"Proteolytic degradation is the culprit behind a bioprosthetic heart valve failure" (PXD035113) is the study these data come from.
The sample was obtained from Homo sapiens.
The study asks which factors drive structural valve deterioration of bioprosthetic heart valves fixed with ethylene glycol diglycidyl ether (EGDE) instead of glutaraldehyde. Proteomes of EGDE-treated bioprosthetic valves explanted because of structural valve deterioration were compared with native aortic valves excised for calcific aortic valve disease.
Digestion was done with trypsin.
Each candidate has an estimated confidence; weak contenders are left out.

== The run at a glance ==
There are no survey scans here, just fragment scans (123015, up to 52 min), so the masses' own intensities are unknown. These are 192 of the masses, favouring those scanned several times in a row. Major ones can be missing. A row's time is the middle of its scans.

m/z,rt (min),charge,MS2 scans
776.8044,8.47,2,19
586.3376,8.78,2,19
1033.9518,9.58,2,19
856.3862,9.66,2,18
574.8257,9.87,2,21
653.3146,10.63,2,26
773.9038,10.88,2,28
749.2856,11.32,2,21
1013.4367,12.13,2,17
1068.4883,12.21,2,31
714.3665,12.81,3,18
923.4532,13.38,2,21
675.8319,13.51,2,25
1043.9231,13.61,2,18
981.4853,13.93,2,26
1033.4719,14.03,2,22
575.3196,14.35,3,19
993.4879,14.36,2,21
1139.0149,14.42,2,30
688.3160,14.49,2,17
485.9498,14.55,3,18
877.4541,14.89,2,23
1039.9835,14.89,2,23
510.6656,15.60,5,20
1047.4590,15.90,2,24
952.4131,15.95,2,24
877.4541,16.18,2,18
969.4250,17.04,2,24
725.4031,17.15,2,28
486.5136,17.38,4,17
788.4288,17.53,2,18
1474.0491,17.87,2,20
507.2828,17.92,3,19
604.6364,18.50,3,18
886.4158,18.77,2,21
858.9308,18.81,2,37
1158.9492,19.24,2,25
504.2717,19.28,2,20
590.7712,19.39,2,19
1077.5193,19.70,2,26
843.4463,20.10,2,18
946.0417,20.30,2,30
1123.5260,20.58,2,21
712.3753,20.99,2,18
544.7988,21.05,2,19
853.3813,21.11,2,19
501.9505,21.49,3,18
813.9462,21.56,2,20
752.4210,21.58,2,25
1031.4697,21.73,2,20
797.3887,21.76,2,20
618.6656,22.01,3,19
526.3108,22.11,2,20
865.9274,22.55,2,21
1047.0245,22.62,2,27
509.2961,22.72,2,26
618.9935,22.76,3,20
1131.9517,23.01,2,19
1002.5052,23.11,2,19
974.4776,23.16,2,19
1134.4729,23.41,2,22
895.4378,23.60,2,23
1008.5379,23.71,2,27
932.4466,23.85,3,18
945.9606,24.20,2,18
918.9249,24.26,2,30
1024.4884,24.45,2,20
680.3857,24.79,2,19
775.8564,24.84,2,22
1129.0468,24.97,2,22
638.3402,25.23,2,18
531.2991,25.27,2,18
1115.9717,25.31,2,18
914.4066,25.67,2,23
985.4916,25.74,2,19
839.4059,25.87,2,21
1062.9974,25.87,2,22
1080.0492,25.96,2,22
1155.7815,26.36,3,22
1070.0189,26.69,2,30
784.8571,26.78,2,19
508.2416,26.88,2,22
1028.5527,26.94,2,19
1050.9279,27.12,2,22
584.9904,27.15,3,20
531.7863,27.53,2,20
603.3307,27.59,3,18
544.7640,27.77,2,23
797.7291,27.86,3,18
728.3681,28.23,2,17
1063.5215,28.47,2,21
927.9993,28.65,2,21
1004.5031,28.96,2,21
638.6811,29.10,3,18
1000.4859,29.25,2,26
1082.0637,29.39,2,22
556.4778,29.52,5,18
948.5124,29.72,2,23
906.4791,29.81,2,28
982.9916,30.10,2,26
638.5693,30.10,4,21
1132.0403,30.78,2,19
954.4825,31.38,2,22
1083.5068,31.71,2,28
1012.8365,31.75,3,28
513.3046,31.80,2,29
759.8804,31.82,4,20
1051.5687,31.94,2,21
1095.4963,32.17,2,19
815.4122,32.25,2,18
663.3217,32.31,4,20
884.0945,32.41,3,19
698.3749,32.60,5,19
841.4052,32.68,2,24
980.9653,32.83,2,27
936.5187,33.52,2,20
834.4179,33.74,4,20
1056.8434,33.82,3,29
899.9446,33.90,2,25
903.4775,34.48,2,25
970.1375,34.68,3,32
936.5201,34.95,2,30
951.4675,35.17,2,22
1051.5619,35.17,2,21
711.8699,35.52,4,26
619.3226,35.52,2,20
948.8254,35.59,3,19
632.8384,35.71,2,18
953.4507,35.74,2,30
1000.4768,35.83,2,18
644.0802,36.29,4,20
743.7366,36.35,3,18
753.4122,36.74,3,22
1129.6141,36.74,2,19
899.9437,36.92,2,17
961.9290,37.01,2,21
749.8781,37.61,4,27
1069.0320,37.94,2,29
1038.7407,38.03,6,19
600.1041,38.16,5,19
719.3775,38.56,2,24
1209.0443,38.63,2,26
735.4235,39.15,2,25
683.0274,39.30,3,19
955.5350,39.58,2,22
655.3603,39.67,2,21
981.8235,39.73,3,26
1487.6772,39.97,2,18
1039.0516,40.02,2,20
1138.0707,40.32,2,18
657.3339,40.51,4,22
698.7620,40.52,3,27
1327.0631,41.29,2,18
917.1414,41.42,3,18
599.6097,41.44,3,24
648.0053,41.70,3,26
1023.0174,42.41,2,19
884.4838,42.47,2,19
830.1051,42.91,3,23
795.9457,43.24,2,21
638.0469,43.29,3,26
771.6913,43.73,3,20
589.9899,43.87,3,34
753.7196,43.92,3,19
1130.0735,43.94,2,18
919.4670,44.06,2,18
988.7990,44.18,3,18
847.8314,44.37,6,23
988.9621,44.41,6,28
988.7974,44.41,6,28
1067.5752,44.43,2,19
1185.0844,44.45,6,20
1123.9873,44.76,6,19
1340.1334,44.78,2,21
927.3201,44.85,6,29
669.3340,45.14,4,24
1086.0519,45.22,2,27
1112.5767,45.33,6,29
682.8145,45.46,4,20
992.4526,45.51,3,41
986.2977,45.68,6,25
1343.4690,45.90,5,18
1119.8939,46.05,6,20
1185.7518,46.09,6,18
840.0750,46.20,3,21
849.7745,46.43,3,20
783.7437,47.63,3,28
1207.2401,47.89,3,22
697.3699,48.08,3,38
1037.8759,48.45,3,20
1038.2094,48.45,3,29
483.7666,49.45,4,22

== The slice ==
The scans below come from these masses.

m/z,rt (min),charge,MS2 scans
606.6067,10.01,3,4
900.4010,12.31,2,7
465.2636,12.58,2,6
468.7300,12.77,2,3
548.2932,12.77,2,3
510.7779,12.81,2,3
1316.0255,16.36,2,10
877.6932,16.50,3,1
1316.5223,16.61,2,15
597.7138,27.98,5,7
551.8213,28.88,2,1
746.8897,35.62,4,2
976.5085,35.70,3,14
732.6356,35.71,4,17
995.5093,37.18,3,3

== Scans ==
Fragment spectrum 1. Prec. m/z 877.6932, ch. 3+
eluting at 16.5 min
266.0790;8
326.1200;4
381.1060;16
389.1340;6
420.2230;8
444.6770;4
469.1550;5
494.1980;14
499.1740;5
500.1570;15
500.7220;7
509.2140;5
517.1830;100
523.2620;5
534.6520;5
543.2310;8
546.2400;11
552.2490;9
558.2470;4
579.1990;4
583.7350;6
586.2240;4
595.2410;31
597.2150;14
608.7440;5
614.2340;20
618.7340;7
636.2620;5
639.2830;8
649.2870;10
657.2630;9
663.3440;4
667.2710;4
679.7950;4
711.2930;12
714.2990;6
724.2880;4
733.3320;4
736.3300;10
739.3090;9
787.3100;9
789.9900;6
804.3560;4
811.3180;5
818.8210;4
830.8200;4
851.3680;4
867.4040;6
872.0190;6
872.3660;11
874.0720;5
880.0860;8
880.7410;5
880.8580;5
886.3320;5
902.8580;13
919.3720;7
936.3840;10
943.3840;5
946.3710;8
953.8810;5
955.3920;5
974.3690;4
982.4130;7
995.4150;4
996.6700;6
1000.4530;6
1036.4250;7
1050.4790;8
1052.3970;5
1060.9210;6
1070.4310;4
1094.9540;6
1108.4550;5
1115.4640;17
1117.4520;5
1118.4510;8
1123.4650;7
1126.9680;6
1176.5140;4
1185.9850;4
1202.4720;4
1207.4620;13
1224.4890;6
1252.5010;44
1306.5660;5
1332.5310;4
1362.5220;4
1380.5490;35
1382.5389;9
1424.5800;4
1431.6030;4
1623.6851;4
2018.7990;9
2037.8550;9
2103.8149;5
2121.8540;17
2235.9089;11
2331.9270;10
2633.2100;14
Proposed peptides:
#1 QC(cam)NNPPPQNGGSPC(cam)SGPASETLDC(cam)S (confident)
Matched peaks: y2 (266.0790), y3 (381.1060), y4 (494.1980), y5 (595.2410), y6 (724.2880), y7 (811.3180), y10 (1036.4250), y11 (1123.4650), y13 (1380.5490), b4 (517.1830), b5 (614.2340), b6 (711.2930), b8 (936.3840), y13-H2O (1362.5220), b4-H2O (499.1740), b4-NH3 (500.1570), b5-NH3 (597.2150), b8-NH3 (919.3720), b20-H2O (2018.7990), prec-NH3 3+ (872.0190), int. PPPQ (420.2230)

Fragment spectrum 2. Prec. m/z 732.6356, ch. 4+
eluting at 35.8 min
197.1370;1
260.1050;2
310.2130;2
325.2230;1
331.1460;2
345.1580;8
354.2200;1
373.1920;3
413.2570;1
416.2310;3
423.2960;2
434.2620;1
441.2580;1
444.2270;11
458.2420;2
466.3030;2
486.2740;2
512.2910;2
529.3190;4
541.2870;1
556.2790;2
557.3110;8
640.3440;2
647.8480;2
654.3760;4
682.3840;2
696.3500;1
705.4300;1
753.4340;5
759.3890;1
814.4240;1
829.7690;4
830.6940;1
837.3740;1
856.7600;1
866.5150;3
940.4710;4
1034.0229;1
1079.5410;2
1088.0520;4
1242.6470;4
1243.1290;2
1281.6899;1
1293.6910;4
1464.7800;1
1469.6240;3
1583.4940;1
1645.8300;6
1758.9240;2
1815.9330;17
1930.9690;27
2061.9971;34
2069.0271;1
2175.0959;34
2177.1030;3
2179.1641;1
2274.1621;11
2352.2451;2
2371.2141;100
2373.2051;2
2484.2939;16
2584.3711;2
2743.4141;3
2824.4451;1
Proposed peptides:
#1 IAC(cam)VLPVLMDGIQSHPQKPFYTVGEK (confident)
Matched peaks: y6 (696.3500), y8 (940.4710), y11 (1293.6910), y13 2+ (759.3890), y14 (1645.8300), y15 (1758.9240), y16 (1815.9330), y17 (1930.9690), y18 (2061.9971), y19 (2175.0959), y19 2+ (1088.0520), y20 (2274.1621), y21 (2371.2141), y22 (2484.2939), y22 2+ (1242.6470), y24 (2743.4141), b3 (345.1580), b4 (444.2270), b5 (557.3110), b7 (753.4340), b8 (866.5150), y14-H2O 2+ (814.4240), y19-NH3 2+ (1079.5410), a4 (416.2310), a5 (529.3190), int. C(cam)V (260.1050), int. VLP (310.2130), int. AC(cam)V (331.1460), int. C(cam)VL (373.1920), int. LPVL (423.2960), int. PVLMD (556.2790)

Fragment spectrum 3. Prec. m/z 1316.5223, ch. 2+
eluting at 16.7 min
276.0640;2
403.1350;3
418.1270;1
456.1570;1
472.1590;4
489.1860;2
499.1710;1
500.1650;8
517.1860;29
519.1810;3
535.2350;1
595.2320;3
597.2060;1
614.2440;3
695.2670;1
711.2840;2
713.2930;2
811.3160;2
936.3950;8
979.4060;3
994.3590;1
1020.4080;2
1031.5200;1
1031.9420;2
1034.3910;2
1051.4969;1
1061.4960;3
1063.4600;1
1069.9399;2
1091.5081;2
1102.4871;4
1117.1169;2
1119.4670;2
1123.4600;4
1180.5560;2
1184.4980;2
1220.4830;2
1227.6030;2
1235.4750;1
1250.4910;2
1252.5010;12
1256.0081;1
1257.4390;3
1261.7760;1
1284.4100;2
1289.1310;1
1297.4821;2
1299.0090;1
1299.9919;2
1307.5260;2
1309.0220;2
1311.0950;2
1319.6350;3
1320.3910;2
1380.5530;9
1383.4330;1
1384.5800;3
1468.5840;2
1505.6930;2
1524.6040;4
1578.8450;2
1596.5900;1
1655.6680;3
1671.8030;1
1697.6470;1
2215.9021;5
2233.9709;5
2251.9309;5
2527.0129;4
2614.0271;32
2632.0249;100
Against scan 1, the neutral mass is about 0.97 Da heavier. Recurring here: that scan's b4, b5, b6, b8, y5, y7, y11 and y13.
Proposed peptides:
#1 QC(cam)NNPPPQN(deam)GGSPC(cam)SGPASETLDC(cam)S (confident)
Matched peaks: y5 (595.2320), y7 (811.3160), y9 (979.4060), y11 (1123.4600), y13 (1380.5530), y15 (1524.6040), b3 (403.1350), b4 (517.1860), b5 (614.2440), b6 (711.2840), b8 (936.3950), b12 (1252.5010), b15 (1596.5900), b22 (2251.9309), b24 (2527.0129), b4-H2O (499.1710), b4-NH3 (500.1650), b5-NH3 (597.2060), b9-NH3 (1034.3910), b12-NH3 (1235.4750), a4 (489.1860), prec-H2O 2+ (1307.5260), prec (2632.0249)

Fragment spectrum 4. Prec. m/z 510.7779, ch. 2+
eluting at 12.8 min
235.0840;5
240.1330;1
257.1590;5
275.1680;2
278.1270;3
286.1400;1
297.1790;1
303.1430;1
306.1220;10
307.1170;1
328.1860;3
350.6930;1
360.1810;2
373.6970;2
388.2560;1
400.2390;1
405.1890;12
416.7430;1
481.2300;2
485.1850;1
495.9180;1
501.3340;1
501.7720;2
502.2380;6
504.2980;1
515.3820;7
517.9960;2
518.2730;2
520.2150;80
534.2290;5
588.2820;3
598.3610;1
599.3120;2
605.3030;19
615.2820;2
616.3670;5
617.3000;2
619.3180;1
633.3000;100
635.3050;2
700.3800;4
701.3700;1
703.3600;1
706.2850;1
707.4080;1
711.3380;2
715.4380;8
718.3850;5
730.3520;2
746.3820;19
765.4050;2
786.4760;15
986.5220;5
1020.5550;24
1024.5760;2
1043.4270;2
Proposed peptides:
#1 D(-h2o)HAVDLIQK (probable)
Matched peaks: y2 (275.1680), y3 (388.2560), y4 (501.3340), y5 (616.3670), y6 (715.4380), y7 (786.4760), b2 (235.0840), b3 (306.1220), b4 (405.1890), b5 (520.2150), b6 (633.3000), b7 (746.3820), b7 2+ (373.6970), y2-H2O (257.1590), y5-H2O (598.3610), b6-H2O (615.2820), a3 (278.1270), a6 (605.3030), a7 (718.3850), prec-H2O 2+ (501.7720), prec (1020.5550), int. AVD (286.1400), int. VDL (328.1860)

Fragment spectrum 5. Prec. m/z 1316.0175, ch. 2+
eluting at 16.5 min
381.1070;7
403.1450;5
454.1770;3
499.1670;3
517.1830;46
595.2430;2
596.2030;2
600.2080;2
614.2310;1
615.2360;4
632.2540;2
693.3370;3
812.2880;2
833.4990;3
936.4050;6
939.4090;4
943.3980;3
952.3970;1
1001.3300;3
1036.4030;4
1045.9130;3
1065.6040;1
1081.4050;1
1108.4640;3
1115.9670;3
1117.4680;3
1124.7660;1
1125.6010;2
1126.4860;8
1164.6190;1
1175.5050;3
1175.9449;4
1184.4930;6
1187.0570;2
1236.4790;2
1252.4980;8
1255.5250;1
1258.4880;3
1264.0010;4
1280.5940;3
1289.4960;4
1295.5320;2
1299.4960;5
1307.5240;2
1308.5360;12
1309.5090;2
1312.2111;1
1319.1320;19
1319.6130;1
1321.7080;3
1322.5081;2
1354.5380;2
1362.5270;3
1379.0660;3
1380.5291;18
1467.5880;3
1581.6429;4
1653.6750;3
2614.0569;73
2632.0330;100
Same neutral mass as scan 1, in a different charge state and at about the same time. The peaks in common include that scan's b4, b5, b8, y3, y5 and y13.
Proposed peptides:
#1 QC(cam)NNPPPQNGGSPC(cam)SGPASETLDC(cam)S (probable)
Matched peaks: y3 (381.1070), y5 (595.2430), y13 (1380.5291), y14 (1467.5880), y16 (1581.6429), b3 (403.1450), b4 (517.1830), b5 (614.2310), b8 (936.4050), y13-H2O (1362.5270), b4-H2O (499.1670), prec-NH3 2+ (1307.5240)

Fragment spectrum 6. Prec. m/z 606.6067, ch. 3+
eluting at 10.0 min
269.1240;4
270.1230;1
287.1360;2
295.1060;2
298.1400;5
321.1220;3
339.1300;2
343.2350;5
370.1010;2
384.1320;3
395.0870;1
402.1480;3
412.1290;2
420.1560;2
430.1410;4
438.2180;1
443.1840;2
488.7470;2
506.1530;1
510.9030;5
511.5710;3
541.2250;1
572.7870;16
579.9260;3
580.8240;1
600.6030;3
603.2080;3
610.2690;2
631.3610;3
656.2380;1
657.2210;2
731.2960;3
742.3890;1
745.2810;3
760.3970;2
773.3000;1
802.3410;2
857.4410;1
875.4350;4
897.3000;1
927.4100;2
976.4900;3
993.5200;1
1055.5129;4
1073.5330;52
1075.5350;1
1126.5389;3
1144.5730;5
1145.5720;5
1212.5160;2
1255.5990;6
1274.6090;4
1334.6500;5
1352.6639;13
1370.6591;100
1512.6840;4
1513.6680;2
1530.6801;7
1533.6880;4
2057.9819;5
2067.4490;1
Proposed peptides:
#1 EGTC(cam)PEAPTDEC(cam)KPVK (confident)
Matched peaks: y3 (343.2350), y5 (631.3610), y6 (760.3970), y7 (875.4350), y7 2+ (438.2180), y8 (976.4900), y8 2+ (488.7470), y9 (1073.5330), y10 (1144.5730), y10 2+ (572.7870), y12 (1370.6591), y13 (1530.6801), y13 3+ (510.9030), b7 (745.2810), y6-H2O (742.3890), y9-H2O (1055.5129), y10-H2O (1126.5389), y11-H2O (1255.5990), y12-H2O (1352.6639), y13-H2O (1512.6840), y13-NH3 (1513.6680), b4-H2O (430.1410), b6-H2O (656.2380), prec-H2O 3+ (600.6030), int. PEA (298.1400), int. TDEC(cam) (506.1530), int. PTDEC(cam) (603.2080), y10 13C (1145.5720)

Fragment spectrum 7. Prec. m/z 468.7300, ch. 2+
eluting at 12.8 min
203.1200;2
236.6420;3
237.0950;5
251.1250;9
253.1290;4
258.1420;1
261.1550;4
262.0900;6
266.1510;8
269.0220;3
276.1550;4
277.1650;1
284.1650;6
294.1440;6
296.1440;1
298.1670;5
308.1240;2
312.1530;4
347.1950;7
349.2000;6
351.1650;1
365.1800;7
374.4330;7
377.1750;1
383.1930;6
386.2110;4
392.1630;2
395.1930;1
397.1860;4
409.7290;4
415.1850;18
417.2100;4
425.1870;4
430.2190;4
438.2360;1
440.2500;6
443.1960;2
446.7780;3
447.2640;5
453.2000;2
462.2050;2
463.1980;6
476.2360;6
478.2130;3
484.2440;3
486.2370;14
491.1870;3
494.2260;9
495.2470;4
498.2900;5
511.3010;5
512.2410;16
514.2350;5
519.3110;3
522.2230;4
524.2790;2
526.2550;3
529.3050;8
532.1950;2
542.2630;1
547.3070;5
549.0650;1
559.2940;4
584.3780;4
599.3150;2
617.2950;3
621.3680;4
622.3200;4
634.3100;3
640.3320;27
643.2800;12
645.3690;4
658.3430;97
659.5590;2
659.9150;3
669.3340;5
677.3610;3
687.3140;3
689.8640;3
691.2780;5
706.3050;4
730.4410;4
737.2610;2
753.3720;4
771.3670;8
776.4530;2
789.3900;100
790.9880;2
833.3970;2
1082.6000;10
Proposed peptides:
#1 FME(-h2o)TVAEK (possible)
#2 FMET(-h2o)VAEK (unlikely)
Matched peaks for the first candidate: y2 (276.1550), y3 (347.1950), y5 (547.3070), y6 (658.3430), y7 (789.3900), y7 2+ (395.1930), b4 (491.1870), y2-H2O (258.1420), y5-H2O (529.3050), y6-H2O (640.3320), y7-H2O (771.3670), b6-H2O (643.2800), a2 (251.1250), a4 (463.1980), int. E(-h2o)TV-H2O (294.1440), int. E(-h2o)TV (312.1530), int. E(-h2o)TVA (383.1930), int. ME(-h2o)TV (443.1960)

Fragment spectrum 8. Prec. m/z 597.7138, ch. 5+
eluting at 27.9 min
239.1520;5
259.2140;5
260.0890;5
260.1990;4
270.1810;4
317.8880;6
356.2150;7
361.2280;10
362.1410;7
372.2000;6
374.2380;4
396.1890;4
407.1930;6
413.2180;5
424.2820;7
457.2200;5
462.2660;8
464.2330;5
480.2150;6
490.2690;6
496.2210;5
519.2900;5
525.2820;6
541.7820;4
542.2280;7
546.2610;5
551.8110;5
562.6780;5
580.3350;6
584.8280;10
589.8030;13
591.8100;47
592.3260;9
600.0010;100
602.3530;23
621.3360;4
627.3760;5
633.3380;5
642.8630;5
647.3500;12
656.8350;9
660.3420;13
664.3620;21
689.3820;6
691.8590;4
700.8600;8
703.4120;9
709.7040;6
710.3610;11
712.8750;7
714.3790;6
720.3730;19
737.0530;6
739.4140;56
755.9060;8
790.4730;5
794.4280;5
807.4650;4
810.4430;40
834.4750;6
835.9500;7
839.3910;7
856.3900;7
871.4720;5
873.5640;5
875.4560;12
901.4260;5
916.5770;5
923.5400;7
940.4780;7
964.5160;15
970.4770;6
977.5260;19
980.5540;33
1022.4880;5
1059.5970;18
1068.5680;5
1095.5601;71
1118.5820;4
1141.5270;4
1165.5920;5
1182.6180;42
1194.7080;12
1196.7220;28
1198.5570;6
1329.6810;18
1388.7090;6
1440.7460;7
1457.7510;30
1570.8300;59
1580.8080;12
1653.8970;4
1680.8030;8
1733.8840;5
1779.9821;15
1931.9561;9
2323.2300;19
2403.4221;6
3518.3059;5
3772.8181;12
Proposed peptides: unassigned

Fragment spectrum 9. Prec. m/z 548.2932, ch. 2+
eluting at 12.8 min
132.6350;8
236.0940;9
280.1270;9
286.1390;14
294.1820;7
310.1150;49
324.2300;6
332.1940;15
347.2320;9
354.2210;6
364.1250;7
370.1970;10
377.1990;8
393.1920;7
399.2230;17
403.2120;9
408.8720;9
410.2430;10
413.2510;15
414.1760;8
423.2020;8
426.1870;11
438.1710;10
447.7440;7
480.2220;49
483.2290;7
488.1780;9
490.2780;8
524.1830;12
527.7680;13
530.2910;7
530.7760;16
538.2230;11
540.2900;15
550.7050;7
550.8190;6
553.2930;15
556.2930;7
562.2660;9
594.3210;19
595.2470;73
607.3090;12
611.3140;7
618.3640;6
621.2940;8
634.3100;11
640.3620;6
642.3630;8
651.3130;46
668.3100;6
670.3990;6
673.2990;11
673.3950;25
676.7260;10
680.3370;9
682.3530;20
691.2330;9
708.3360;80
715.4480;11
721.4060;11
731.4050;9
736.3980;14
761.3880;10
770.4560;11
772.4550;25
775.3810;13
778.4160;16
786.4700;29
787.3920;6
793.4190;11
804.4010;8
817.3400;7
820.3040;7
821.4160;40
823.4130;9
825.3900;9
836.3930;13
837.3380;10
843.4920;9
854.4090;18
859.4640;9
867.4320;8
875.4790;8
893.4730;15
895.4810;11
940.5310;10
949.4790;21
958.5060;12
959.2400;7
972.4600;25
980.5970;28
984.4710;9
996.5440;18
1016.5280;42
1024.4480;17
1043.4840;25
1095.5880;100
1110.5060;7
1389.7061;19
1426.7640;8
Proposed peptides:
#1 DH(cam)AVDLIQK (possible)
#2 (cam)-DHAVDLIQK (unlikely)
#3 D(cam)HAVDLIQK (unlikely)
Matched peaks for the first candidate: y6 (715.4480), y7 (786.4700), b2 (310.1150), b4 (480.2220), b5 (595.2470), b6 (708.3360), b7 (821.4160), b8 (949.4790), a6 (680.3370), a7 (793.4190), prec (1095.5880), int. AVD (286.1390), int. AVDL (399.2230)

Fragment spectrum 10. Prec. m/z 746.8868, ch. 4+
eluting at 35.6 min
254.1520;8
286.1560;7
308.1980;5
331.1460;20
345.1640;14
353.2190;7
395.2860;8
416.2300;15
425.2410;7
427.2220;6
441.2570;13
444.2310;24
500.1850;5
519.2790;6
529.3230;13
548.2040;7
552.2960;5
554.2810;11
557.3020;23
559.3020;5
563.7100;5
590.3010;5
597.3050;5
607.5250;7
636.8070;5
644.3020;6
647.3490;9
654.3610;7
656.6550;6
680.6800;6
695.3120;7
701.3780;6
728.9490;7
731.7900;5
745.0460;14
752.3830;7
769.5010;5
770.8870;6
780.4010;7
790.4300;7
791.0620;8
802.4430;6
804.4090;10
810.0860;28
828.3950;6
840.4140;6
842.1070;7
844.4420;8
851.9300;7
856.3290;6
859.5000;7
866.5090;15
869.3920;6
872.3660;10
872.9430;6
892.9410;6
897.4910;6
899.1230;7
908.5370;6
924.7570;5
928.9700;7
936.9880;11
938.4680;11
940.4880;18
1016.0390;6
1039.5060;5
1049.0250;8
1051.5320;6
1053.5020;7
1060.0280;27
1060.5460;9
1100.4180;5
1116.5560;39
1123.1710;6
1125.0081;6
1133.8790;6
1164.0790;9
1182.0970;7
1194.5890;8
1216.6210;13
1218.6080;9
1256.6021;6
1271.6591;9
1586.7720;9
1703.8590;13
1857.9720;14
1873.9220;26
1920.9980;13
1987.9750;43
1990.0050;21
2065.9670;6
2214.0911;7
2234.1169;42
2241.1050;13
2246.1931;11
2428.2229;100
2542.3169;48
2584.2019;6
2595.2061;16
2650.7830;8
Proposed peptides:
#1 IAC(cam)VLPVLMDGIQSH(cam)PQKPFYTVGEK (unlikely)
Matched peaks: y8 (940.4880), y11 2+ (647.3490), y14 2+ (851.9300), y16 2+ (936.9880), y17 (1987.9750), y18 2+ (1060.0280), y19 2+ (1116.5560), y21 (2428.2229), y21 3+ (810.0860), b3 (345.1640), b4 (444.2310), b5 (557.3020), b6 (654.3610), b8 (866.5090), y9-NH3 (1051.5320), y10-NH3 2+ (590.3010), y19-H2O (2214.0911), a4 (416.2300), int. AC(cam)V (331.1460), int. PVLM (441.2570)

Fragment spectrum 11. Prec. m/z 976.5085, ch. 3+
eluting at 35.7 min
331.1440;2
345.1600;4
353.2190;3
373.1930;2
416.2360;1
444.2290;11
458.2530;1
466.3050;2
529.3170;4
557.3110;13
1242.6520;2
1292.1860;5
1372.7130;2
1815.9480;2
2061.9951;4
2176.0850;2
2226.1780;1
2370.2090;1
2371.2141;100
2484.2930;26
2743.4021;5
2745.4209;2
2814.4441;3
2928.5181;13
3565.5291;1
Same neutral mass as scan 2, at another charge and at about the same time. Shared peaks include that scan's b4, b5, y16, y18, y21, y22, y22 2+ and y24.
Proposed peptides:
#1 IAC(cam)VLPVLMDGIQSHPQKPFYTVGEK (probable)
Matched peaks: y16 (1815.9480), y18 (2061.9951), y21 (2371.2141), y22 (2484.2930), y22 2+ (1242.6520), y23 2+ (1292.1860), y24 (2743.4021), y25 (2814.4441), b3 (345.1600), b4 (444.2290), b5 (557.3110), a4 (416.2360), a5 (529.3170), int. AC(cam)V (331.1440), int. C(cam)VL (373.1930)

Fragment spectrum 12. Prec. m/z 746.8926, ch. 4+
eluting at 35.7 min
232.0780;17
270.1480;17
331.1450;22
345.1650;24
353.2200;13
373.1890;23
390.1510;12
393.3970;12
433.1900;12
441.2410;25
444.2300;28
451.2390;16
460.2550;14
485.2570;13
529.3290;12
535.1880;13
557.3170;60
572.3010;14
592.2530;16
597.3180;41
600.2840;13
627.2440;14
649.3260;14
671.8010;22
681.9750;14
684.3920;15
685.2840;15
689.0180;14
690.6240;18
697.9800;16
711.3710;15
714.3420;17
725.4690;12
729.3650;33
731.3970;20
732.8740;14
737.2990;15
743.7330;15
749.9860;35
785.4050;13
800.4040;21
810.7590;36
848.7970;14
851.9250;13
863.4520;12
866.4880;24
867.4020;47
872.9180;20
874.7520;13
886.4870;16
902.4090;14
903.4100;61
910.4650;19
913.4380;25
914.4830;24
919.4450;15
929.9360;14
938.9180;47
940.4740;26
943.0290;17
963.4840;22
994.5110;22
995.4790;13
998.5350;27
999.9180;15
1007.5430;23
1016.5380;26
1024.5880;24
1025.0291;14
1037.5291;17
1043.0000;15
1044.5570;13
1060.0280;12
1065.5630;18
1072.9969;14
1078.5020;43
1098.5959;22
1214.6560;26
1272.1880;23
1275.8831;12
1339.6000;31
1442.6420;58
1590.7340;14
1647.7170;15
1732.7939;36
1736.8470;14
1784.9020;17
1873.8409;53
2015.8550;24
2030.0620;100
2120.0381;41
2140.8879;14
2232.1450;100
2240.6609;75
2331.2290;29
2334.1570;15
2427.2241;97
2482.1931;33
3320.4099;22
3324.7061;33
Proposed peptides:
#1 IAC(cam)VLPVLMDGIQSH(cam)PQKPFYTVGEK (unlikely)
#2 IAC(cam)VLPVLMDGIQSHPQK(cam)PFYTVGEK (unlikely)
Matched peaks for the first candidate: y8 (940.4740), y14 2+ (851.9250), y17 2+ (994.5110), y18 2+ (1060.0280), y19 (2232.1450), y20 (2331.2290), y21 2+ (1214.6560), b3 (345.1650), b4 (444.2300), b5 (557.3170)

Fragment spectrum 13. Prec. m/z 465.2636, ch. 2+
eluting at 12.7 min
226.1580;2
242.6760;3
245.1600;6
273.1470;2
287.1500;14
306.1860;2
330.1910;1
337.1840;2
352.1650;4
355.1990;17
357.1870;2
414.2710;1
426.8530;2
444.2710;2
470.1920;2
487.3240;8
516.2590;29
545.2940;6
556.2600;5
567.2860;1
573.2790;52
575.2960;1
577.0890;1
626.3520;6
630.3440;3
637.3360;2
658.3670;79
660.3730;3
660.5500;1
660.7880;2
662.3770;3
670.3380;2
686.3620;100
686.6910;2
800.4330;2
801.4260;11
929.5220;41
Proposed peptides:
#1 FRPDGLPK (probable)
Matched peaks: y4 (414.2710), y6 (626.3520), b4 (516.2590), b5 (573.2790), b6 (686.3620), b2-NH3 (287.1500), b5-NH3 (556.2600), a6 (658.3670), prec (929.5220)

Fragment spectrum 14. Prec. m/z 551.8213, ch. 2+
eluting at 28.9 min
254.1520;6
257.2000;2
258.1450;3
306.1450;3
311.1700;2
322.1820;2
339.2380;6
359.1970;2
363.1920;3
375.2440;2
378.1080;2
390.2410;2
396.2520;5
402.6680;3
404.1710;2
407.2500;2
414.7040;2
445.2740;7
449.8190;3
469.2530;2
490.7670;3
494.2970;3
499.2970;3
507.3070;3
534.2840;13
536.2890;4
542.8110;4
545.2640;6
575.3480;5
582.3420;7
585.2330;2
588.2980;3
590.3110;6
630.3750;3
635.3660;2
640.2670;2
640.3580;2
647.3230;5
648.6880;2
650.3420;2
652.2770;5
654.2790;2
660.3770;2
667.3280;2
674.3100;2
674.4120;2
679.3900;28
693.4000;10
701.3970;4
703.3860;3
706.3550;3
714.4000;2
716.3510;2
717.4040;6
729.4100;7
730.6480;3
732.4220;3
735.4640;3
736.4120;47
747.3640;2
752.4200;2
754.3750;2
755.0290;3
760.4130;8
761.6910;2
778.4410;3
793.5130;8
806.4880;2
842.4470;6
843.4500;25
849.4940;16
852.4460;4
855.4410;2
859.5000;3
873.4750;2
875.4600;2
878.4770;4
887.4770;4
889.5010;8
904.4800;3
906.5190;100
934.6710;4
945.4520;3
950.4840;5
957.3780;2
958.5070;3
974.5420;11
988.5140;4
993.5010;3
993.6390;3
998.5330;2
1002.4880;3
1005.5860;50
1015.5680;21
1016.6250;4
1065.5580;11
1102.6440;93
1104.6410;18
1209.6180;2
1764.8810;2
Proposed peptides:
#1 PVGIGPHANLK (confident)
Matched peaks: y4 (445.2740), y5 (582.3420), y6 (679.3900), y7 (736.4120), y8 (849.4940), y9 (906.5190), y10 (1005.5860), b3 (254.1520), b8 (729.4100), b9 (843.4500), y9-NH3 (889.5010), b7-H2O (640.3580), prec-H2O 2+ (542.8110), prec (1102.6440)

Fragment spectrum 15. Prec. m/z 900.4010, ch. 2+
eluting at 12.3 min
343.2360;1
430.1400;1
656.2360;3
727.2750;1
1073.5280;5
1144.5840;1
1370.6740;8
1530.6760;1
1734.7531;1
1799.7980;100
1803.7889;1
Proposed peptides:
#1 (pyro)-EGTC(cam)PEAPTDEC(cam)KPVK (unlikely)
Matched peaks: y3 (343.2360), y9 (1073.5280), y10 (1144.5840), y12 (1370.6740), y13 (1530.6760), b4 (430.1400), b6 (656.2360), b7 (727.2750), prec (1799.7980)

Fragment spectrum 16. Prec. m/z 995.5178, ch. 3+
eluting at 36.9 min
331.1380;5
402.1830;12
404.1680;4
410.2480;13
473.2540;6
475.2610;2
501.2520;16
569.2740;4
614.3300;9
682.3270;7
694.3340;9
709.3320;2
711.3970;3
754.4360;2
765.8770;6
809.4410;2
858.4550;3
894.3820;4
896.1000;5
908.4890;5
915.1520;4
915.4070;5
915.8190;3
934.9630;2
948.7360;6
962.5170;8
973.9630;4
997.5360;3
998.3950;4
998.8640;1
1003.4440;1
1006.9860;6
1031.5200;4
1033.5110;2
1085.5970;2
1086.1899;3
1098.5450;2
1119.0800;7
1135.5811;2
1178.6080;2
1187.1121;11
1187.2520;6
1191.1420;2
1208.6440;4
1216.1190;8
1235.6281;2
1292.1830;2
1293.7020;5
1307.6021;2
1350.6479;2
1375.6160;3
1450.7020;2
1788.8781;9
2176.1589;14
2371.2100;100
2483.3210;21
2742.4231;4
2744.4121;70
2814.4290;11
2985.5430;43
Proposed peptides:
#1 (cam)-IAC(cam)VLPVLMDGIQSHPQKPFYTVGEK (unlikely)
Matched peaks: y11 (1293.7020), y16 2+ (908.4890), y18 2+ (1031.5200), y21 (2371.2100), y23 2+ (1292.1830), y25 (2814.4290), b3 (402.1830), b4 (501.2520), b5 (614.3300), b6 (711.3970), b16 (1788.8781), y10-H2O (1178.6080), b11-H2O (1208.6440), a4 (473.2540)

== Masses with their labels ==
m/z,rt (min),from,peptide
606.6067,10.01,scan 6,EGTC(cam)PEAPTDEC(cam)KPVK
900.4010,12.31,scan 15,(pyro)-EGTC(cam)PEAPTDEC(cam)KPVK (only a guess)
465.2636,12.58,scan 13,FRPDGLPK
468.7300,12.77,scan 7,FME(-h2o)TVAEK (site uncertain)
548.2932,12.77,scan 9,DH(cam)AVDLIQK (only a guess)
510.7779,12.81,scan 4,D(-h2o)HAVDLIQK
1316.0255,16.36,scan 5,QC(cam)NNPPPQNGGSPC(cam)SGPASETLDC(cam)S
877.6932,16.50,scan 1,QC(cam)NNPPPQNGGSPC(cam)SGPASETLDC(cam)S
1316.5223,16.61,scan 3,QC(cam)NNPPPQN(deam)GGSPC(cam)SGPASETLDC(cam)S
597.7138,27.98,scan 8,not assigned
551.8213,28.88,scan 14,PVGIGPHANLK
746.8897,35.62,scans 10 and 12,IAC(cam)VLPVLMDGIQSH(cam)PQKPFYTVGEK (only a guess)
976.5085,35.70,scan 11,IAC(cam)VLPVLMDGIQSHPQKPFYTVGEK
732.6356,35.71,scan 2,IAC(cam)VLPVLMDGIQSHPQKPFYTVGEK
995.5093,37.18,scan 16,(cam)-IAC(cam)VLPVLMDGIQSHPQKPFYTVGEK (only a guess)